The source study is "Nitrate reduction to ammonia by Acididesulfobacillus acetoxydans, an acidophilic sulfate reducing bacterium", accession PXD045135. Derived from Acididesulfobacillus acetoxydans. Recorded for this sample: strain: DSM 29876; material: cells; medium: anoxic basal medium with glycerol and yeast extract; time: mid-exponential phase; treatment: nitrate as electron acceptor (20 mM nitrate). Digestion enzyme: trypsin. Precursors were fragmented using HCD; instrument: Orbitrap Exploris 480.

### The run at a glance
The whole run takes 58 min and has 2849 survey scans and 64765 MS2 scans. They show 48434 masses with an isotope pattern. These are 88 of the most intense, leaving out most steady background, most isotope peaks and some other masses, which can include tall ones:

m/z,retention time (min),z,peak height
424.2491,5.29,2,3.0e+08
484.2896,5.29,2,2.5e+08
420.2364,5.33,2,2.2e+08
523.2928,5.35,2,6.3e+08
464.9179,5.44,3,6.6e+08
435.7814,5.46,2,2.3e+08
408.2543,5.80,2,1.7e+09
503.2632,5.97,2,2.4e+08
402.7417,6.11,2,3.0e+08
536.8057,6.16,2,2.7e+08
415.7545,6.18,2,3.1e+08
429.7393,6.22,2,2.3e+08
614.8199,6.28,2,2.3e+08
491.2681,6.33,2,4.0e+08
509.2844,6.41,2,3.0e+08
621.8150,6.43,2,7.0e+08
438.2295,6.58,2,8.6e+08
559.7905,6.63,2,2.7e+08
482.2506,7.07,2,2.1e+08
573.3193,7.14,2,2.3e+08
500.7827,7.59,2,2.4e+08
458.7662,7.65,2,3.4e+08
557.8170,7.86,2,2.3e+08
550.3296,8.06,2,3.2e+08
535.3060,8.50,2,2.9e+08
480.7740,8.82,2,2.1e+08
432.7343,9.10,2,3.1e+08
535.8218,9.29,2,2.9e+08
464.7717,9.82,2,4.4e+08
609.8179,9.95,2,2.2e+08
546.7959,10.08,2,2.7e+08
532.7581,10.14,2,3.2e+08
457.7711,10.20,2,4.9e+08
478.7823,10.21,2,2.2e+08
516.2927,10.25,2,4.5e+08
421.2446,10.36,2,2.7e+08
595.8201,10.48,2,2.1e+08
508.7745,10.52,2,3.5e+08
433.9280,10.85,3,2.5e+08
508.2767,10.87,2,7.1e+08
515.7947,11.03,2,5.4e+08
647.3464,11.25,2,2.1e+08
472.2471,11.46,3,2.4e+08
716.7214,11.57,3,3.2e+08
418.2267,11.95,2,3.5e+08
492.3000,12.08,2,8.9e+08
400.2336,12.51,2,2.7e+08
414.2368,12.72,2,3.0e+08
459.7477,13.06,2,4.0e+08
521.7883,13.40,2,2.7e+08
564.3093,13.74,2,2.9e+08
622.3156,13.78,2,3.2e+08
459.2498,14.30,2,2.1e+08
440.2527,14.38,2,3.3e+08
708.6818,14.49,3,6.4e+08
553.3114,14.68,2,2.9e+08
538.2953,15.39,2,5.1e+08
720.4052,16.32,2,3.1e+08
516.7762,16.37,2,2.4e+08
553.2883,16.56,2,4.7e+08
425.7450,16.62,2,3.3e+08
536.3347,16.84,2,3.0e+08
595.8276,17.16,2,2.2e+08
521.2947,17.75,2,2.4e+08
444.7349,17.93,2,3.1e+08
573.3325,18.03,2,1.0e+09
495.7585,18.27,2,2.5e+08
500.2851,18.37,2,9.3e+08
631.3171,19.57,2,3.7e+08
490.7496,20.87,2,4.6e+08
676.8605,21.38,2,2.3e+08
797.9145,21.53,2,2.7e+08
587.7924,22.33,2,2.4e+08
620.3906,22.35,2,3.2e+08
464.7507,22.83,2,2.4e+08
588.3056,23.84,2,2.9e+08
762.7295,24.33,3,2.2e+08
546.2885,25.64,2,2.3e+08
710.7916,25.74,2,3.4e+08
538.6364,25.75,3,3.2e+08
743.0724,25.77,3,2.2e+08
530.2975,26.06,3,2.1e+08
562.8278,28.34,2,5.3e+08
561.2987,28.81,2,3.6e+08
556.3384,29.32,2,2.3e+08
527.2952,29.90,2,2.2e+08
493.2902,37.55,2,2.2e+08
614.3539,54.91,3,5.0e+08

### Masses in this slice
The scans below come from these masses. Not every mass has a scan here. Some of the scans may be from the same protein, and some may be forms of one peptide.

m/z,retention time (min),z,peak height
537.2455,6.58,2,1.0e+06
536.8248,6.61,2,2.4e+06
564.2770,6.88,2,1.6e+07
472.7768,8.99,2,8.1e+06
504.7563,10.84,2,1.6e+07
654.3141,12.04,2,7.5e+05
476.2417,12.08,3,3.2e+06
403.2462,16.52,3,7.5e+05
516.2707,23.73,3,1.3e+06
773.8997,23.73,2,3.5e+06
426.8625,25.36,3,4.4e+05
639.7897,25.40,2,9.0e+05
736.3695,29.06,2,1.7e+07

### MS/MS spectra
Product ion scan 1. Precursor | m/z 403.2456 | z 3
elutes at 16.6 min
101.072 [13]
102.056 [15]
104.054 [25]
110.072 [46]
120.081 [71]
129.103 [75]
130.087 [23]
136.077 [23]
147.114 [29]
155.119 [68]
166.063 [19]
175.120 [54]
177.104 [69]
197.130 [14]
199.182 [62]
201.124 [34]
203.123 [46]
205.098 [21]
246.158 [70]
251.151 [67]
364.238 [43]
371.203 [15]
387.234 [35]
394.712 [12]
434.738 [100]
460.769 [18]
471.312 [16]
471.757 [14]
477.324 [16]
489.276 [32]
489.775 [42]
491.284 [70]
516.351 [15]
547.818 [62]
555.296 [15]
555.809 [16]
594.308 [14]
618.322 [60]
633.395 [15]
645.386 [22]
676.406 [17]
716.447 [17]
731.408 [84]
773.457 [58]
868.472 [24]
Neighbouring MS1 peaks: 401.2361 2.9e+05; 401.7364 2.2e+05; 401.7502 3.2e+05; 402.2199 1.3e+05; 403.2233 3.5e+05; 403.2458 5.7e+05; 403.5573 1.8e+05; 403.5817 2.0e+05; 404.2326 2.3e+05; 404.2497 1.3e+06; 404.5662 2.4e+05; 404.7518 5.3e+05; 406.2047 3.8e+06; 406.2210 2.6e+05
Peak labels: 102.056 immonium E | 110.072 immonium H | 175.120 y1 | 199.182 a2 | 246.158 y2 | 364.238 int. ILH | 434.738 y7++ | 477.324 b4 | 491.284 y8++ | 547.818 y9++ | 618.322 y5 | 731.408 y6 | 868.472 y7
Best hit: IILHLKEDAR
P(correct): 99%

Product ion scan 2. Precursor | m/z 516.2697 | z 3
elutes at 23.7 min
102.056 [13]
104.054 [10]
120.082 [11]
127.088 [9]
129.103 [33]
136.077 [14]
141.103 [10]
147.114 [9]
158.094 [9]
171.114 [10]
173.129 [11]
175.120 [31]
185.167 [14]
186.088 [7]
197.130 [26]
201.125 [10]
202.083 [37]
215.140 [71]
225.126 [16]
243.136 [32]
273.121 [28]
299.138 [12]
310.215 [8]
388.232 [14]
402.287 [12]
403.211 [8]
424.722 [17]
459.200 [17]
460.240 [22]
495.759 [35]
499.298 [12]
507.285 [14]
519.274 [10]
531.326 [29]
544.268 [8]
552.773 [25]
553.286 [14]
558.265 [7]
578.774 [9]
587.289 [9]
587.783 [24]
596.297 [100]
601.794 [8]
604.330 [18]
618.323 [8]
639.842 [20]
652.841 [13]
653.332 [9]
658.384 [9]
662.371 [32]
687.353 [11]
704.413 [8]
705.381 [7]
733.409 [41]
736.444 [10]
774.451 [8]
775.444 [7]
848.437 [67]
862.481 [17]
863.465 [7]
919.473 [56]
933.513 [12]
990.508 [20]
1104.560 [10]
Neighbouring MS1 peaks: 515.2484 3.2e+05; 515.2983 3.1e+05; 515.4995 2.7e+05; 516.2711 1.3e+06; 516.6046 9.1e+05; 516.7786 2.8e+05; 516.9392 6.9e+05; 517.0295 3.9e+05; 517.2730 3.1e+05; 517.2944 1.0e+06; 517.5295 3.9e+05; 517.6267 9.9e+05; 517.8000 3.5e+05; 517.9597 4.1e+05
Peak labels: 102.056 a1 | 104.054 immonium M | 158.094 y1-NH3 | 173.129 int. IS-CO | 175.120 y1 | 186.088 int. NA | 201.125 int. IS | 202.083 int. SN | 215.140 a2 | 225.126 b2-H2O | 243.136 b2 | 273.121 int. SNA | 402.287 y3 | 424.722 y7++ | 460.240 y8++ | 495.759 y9++ | 531.326 y4 | 544.268 y10-NH3++ | 587.289 y11-H2O++ | 587.783 y11-NH3++ | 596.297 y11++ | 652.841 y12++ | 662.371 y5 | 733.409 y6 | 848.437 y7 | 919.473 y8 | 990.508 y9 | 1104.560 y10
Best hit: ELISNAADAMEKVR
P(correct): 99%

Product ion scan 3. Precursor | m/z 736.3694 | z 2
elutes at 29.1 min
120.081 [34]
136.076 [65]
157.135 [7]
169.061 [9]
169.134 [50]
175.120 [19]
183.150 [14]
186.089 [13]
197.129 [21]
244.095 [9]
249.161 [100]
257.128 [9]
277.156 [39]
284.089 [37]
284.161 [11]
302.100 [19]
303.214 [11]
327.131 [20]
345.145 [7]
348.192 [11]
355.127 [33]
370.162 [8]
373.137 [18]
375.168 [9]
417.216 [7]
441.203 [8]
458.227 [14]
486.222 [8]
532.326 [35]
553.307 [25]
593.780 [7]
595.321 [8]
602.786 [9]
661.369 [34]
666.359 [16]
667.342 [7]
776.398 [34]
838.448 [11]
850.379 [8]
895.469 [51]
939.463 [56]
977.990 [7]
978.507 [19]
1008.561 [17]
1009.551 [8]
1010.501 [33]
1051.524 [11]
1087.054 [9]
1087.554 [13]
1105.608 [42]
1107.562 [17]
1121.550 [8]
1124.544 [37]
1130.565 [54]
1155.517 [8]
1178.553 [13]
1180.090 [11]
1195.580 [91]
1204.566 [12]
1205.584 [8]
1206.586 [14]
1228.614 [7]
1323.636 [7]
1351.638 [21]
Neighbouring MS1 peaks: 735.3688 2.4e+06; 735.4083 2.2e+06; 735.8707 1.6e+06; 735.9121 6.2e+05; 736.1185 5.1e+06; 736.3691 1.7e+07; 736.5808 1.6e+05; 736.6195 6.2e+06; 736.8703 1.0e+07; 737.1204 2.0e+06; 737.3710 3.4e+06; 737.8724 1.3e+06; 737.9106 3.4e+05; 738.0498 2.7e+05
Peak labels: 120.081 immonium F | 136.076 immonium Y | 175.120 y1 | 186.089 int. AN | 249.161 a2 | 257.128 int. ANA | 277.156 b2 | 348.192 b3 | 532.326 y4 | 661.369 y5 | 776.398 y6 | 939.463 y7 | 1010.501 y8 | 1124.544 y9 | 1178.553 y10-NH3 | 1195.580 y10
Best hit: YIANAYDEPLFR
P(correct): 99%
Probably co-isolated: EGDALPVSAFSGREDGTFPLGTAAYEKR/4 at m/z 736.12, with 302.100 b3 | 303.214 y2 | 373.137 b4 | 486.222 b5 | 595.321 y4 | 666.359 y5 | 838.448 y7 | 895.469 y8 | 1105.608 y10

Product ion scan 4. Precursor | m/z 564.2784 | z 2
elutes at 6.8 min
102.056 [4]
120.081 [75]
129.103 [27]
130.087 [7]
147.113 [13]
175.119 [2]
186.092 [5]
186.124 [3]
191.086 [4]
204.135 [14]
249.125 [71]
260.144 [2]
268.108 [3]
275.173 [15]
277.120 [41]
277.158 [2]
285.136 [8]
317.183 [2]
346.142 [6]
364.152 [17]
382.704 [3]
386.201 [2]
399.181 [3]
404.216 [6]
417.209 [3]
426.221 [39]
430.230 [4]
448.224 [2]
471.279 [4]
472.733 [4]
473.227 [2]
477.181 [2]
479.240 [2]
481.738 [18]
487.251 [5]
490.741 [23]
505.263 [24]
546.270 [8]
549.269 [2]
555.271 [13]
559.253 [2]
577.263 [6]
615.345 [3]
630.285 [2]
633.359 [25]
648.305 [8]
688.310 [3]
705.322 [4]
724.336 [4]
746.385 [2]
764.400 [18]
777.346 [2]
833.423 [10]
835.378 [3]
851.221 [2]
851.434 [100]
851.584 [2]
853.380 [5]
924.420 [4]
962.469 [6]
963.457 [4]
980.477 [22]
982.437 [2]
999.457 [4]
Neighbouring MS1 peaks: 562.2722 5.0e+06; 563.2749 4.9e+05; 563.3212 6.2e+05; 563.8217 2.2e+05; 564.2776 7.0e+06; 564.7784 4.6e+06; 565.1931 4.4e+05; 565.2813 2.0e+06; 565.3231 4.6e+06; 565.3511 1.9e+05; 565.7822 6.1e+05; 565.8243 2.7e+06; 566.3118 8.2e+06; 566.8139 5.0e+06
Peak labels: 102.056 immonium E | 120.081 immonium F | 129.103 y1-H2O | 130.087 y1-NH3 | 147.113 y1 | 186.124 y2-H2O | 204.135 y2 | 249.125 a2 | 260.144 int. MK | 275.173 y3 | 277.120 b2 | 317.183 y6++ | 346.142 b3-H2O | 364.152 b3 | 382.704 y7++ | 386.201 y4-H2O | 404.216 y4 | 426.221 y8++ | 430.230 int. KTEA | 448.224 int. SMKT | 477.181 b4-H2O | 481.738 y9-H2O++ | 487.251 y5-H2O | 490.741 y9++ | 505.263 y5 | 555.271 prec-H2O++ | 615.345 y6-H2O | 633.359 y6 | 724.336 b6 | 746.385 y7-H2O | 764.400 y7 | 833.423 y8-H2O | 851.434 y8 | 853.380 b7 | 924.420 b8 | 962.469 y9-H2O | 963.457 y9-NH3 | 980.477 y9
Best hit: FESMKTEAGK
P(correct): 99%

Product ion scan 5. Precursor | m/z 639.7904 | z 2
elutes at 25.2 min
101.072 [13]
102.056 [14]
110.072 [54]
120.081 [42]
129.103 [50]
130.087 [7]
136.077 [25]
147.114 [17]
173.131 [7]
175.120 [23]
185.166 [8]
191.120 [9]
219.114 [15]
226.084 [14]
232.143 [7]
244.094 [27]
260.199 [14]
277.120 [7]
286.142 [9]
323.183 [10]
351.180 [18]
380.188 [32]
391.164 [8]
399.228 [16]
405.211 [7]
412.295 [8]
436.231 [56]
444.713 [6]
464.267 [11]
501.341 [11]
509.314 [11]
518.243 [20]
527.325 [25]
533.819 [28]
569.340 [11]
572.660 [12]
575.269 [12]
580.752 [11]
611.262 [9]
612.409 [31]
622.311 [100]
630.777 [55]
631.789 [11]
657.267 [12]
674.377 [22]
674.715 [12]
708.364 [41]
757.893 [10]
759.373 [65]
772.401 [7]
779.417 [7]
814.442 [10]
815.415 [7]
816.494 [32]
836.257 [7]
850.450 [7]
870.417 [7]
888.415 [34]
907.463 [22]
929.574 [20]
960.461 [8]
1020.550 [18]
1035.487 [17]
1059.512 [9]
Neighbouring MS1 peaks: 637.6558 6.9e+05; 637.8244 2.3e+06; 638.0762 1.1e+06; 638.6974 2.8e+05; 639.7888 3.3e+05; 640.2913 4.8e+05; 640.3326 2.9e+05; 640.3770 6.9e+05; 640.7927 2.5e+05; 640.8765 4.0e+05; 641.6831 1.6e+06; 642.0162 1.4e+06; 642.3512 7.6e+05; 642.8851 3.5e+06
Peak labels: 102.056 a1 | 110.072 immonium H | 120.081 immonium F | 175.120 y1 | 226.084 b2-H2O | 232.143 y2 | 244.094 b2 | 277.120 int. FE | 380.188 y6++ | 391.164 b3 | 436.231 y4 | 444.713 y7++ | 518.243 y8++ | 575.269 y9++ | 622.311 y5 | 657.267 b5 | 759.373 y6 | 888.415 y7 | 1035.487 y8
Best hit: ENFEHWGFGR
P(correct): 99%
Probably co-isolated: AAAHLSLDAGILK/2 at m/z 640.37, with 147.114 y1 | 260.199 y2 | 351.180 b4 | 464.267 b5 | 501.341 y5 | 816.494 y8 | 850.450 b9 | 907.463 b10 | 929.574 y9 | 1020.550 b11

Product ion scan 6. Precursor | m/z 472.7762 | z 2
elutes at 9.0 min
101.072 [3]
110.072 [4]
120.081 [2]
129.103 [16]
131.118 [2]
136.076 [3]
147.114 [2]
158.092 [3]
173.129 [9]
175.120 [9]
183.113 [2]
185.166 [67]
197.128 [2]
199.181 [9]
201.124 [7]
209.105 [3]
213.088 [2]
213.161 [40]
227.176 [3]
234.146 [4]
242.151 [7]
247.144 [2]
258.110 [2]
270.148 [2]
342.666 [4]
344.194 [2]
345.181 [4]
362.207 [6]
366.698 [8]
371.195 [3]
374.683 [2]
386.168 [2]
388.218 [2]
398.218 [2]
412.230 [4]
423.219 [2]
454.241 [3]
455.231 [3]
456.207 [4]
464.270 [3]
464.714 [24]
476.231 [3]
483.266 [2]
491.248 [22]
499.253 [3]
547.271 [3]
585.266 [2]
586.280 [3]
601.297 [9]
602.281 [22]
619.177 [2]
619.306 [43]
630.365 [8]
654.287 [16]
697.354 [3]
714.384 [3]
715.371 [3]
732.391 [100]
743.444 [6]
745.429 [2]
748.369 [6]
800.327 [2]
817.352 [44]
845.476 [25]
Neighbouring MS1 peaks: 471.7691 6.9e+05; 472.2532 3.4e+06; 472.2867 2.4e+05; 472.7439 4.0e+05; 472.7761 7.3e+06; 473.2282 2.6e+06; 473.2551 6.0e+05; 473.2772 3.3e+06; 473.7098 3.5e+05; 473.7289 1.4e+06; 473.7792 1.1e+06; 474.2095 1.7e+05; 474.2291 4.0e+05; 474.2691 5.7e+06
Peak labels: 101.072 immonium Q | 129.103 y1-H2O | 147.114 y1 | 185.166 a2 | 199.181 int. LI-CO | 213.161 b2 | 227.176 int. LI | 234.146 y2 | 242.151 int. IQ | 258.110 int. QE | 344.194 y3-H2O | 345.181 y3-NH3 | 362.207 y3 | 366.698 y6++ | 371.195 int. IQE | 386.168 int. QEQ | 491.248 y4 | 499.253 int. IQEQ | 601.297 y5-H2O | 602.281 y5-NH3 | 619.306 y5 | 714.384 y6-H2O | 715.371 y6-NH3 | 732.391 y6 | 845.476 y7
Best hit: VLIQEQSK
P(correct): 99%

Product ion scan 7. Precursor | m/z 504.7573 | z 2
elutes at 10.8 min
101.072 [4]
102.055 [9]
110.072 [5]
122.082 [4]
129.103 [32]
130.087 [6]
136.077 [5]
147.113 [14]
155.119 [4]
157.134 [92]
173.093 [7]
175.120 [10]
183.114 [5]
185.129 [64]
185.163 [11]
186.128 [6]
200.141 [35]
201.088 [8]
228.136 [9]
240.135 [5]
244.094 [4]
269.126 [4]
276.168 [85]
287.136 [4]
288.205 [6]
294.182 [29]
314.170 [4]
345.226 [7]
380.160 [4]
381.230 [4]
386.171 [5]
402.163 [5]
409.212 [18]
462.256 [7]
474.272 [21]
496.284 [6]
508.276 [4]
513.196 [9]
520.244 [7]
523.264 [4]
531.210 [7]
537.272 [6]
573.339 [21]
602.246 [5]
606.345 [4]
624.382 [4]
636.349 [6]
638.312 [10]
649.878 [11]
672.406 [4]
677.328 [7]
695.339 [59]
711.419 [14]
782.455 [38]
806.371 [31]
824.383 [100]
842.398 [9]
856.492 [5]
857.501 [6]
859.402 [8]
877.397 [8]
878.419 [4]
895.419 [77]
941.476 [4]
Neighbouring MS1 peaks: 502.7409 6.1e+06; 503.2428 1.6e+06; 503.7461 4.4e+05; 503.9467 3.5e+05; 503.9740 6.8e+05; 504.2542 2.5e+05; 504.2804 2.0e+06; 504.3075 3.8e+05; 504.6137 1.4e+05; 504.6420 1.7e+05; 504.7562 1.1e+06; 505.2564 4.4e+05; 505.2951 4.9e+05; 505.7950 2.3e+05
Peak labels: 101.072 immonium Q | 102.055 immonium E | 129.103 y1-H2O | 130.087 y1-NH3 | 147.113 y1 | 157.134 a2 | 173.093 int. AE-CO | 185.129 b2 | 201.088 int. AE | 244.094 int. QD | 269.126 int. GTQ-H2O | 287.136 int. GTQ | 294.182 y2 | 314.170 b3 | 402.163 int. GTQD | 409.212 y3 | 520.244 y4-NH3 | 537.272 y4 | 638.312 y5 | 677.328 y6-H2O | 695.339 y6 | 806.371 y7-H2O | 824.383 y7 | 895.419 y8
Best hit: LAEGTQDFK
P(correct): 99%
Probably co-isolated: TKGEPGTGNVVEAVR/3 at m/z 505.27, with 175.120 y1 | 345.226 y3 | 474.272 y4 | 573.339 y5 | 672.406 y6 | 941.476 b10

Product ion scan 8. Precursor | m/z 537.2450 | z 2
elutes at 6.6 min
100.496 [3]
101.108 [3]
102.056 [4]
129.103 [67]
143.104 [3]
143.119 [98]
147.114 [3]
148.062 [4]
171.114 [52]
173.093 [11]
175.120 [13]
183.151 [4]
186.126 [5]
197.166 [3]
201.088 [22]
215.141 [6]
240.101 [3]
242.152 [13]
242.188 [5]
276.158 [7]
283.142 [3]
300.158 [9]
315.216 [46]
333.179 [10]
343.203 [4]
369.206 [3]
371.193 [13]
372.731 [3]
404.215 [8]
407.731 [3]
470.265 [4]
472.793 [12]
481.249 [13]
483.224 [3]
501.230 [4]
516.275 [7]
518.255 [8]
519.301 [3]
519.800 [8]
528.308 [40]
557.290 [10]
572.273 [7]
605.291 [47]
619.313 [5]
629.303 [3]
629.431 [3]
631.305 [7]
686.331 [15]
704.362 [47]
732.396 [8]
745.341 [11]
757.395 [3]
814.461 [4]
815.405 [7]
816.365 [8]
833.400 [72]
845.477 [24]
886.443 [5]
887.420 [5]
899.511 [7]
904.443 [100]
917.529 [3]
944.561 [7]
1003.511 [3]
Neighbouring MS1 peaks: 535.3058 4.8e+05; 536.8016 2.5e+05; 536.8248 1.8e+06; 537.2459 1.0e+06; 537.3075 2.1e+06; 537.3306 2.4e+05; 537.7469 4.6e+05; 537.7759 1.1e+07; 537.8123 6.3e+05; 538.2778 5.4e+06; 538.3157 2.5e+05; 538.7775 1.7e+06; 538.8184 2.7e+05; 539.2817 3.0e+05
Peak labels: 102.056 a1 | 175.120 y1 | 240.101 b3-H2O | 369.206 y3 | 516.275 y4 | 631.305 y5 | 745.341 y6 | 816.365 y7 | 887.420 y8
Best hit: EGAANDFGHR
P(correct): 90%
Probably co-isolated: AVAEVSNAGKE/2 at m/z 537.78, with 148.062 y1 | 171.114 b2 | 242.152 b3 | 276.158 y2 | 333.179 y3 | 371.193 b4 | 404.215 y4 | 470.265 b5 | 605.291 y6 | 704.362 y7 | 904.443 y9 | 1003.511 y10

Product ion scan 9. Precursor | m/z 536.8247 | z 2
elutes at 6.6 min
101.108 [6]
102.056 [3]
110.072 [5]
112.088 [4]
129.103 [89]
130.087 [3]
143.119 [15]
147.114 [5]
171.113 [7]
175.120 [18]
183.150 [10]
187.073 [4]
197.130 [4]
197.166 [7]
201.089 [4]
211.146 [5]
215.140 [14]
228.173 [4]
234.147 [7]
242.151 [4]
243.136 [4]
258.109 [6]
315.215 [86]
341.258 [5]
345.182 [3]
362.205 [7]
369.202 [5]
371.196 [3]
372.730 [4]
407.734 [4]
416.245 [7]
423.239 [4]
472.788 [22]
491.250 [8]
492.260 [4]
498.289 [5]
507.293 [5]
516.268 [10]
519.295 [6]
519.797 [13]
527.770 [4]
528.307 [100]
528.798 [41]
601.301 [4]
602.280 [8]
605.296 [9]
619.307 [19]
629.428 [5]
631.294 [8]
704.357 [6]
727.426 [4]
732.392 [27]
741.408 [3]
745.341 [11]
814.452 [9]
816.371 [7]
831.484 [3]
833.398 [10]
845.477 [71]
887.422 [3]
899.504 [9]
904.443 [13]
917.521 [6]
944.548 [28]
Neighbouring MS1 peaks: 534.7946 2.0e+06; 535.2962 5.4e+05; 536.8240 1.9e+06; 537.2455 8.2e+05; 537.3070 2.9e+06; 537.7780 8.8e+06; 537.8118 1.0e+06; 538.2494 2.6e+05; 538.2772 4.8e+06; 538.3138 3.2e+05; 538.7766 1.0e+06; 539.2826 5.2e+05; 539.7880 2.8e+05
Relative to scan 6, the neutral mass is about 128.10 Da heavier. Shared peaks include that scan's y1, y2, y3, y4, y5, y6 and y7. Shifted by that mass: scan 6's b2 to 341.258 (b3 here).
Peak labels: 101.108 a1 | 102.056 immonium E | 129.103 y1-H2O | 130.087 y1-NH3 | 147.114 y1 | 211.146 b2-NH3 | 228.173 b2 | 234.147 y2 | 341.258 b3 | 345.182 y3-NH3 | 362.205 y3 | 371.196 int. IQE | 423.239 y7++ | 491.250 y4 | 528.307 prec-NH3++ | 601.301 y5-H2O | 602.280 y5-NH3 | 619.307 y5 | 732.392 y6 | 845.477 y7 | 944.548 y8
Best hit: KVLIQEQSK
P(correct): 99%
Probably co-isolated: EGAANDFGHR/2 at m/z 537.24, with 175.120 y1 | 187.073 b2 | 258.109 b3 | 369.202 y3 | 516.268 y4 | 631.294 y5 | 745.341 y6 | 887.422 y8

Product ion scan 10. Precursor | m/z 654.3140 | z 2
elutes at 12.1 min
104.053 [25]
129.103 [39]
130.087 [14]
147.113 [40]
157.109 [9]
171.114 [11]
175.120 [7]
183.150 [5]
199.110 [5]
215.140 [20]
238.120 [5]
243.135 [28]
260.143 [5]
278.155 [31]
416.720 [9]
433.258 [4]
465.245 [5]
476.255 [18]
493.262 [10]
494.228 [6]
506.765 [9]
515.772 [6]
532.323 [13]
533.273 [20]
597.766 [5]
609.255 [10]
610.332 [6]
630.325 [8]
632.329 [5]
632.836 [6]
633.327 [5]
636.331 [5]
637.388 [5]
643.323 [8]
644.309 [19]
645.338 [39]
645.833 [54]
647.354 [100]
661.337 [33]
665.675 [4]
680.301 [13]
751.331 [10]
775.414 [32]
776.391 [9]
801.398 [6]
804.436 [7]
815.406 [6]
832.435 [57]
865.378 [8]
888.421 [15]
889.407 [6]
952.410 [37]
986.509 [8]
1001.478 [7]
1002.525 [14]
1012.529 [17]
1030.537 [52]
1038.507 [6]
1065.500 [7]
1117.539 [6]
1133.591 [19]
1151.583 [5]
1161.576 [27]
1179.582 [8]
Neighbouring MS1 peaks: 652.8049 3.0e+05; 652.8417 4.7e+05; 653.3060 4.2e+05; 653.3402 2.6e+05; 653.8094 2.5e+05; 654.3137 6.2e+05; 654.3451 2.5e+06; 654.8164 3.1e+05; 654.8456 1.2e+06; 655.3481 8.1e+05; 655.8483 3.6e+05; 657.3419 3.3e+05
Compared with scan 2, this peptide measures about 239.17 Da lighter. The peaks in common include scan 2's b2. Shifted by that mass: scan 2's y6 to 494.228 (y4 here), y7 to 609.255 (y5 here), y8 to 680.301 (y6 here), y9 to 751.331 (y7 here), y10 to 865.378 (y8 here).
Peak labels: 104.053 immonium M | 129.103 y1-H2O | 130.087 y1-NH3 | 147.113 y1 | 215.140 a2 | 243.135 b2 | 494.228 y4 | 609.255 y5 | 610.332 b6-H2O | 680.301 y6 | 751.331 y7 | 865.378 y8 | 952.410 y9 | 1065.500 y10
Best hit: ELISNAADAM[Oxidation]EK
P(correct): 99%

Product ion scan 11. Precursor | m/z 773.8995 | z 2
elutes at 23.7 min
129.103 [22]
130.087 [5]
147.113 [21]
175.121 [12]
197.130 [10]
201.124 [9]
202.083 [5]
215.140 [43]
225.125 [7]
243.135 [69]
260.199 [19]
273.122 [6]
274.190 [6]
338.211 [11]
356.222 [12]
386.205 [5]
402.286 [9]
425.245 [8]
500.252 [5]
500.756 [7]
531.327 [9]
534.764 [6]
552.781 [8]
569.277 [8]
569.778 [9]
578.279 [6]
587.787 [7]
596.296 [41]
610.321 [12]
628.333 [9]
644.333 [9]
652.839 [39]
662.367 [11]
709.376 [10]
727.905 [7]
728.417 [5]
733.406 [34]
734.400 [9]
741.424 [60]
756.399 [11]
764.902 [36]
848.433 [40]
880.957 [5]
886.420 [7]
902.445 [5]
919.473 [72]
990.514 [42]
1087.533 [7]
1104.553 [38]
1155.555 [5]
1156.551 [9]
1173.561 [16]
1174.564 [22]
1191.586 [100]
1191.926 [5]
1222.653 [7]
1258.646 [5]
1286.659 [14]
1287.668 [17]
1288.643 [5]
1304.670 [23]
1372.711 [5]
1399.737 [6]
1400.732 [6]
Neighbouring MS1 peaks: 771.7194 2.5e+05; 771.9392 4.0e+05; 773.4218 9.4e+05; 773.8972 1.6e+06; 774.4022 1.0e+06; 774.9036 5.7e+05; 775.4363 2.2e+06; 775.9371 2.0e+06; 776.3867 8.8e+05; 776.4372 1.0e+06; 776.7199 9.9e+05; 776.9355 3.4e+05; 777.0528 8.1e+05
Same neutral mass as scan 2, in a different charge state and at about the same time. The peaks in common include that scan's y5, y6, y7, y8, y9, y10, y11++ and y12++.
Peak labels: 175.121 y1 | 201.124 int. IS | 202.083 int. SN | 215.140 a2 | 225.125 b2-H2O | 243.135 b2 | 273.122 int. SNA | 274.190 y2 | 338.211 b3-H2O | 356.222 b3 | 386.205 int. ISNA | 402.286 y3 | 425.245 b4-H2O | 531.327 y4 | 552.781 y10++ | 587.787 y11-NH3++ | 596.296 y11++ | 610.321 b6-H2O | 628.333 b6 | 652.839 y12++ | 662.367 y5 | 709.376 y13++ | 733.406 y6 | 764.902 prec-H2O++ | 848.433 y7 | 902.445 y8-NH3 | 919.473 y8 | 990.514 y9 | 1087.533 y10-NH3 | 1104.553 y10 | 1174.564 y11-NH3 | 1191.586 y11 | 1286.659 y12-H2O | 1287.668 y12-H2O isotope | 1304.670 y12 | 1399.737 y13-H2O | 1400.732 y13-NH3
Best hit: ELISNAADAMEKVR
P(correct): 99%

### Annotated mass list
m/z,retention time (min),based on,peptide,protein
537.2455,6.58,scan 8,EGAANDFGHR,htpG
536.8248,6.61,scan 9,KVLIQEQSK,htpG
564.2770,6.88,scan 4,FESMKTEAGK,htpG
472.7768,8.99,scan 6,VLIQEQSK,htpG
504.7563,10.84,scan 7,LAEGTQDFK,htpG
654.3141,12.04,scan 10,ELISNAADAM[Oxidation]EK,htpG
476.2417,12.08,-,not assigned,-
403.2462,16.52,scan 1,IILHLKEDAR,htpG
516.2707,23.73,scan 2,ELISNAADAMEKVR,htpG
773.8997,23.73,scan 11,ELISNAADAMEKVR,htpG
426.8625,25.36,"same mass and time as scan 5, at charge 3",ENFEHWGFGR,htpG
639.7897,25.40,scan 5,ENFEHWGFGR,htpG
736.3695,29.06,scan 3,YIANAYDEPLFR,htpG

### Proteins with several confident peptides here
- Scans 1, 2, 3, 4, 5, 6, 7, 8, 9, 10 and 11: 10 peptides of Chaperone protein HtpG (htpG, A0A8S0XBU3). These scans cover residues 35-48, 110-118, 175-184, 239-250, 270-279, 290-298, 371-380 and 389-398 of its 615 residues.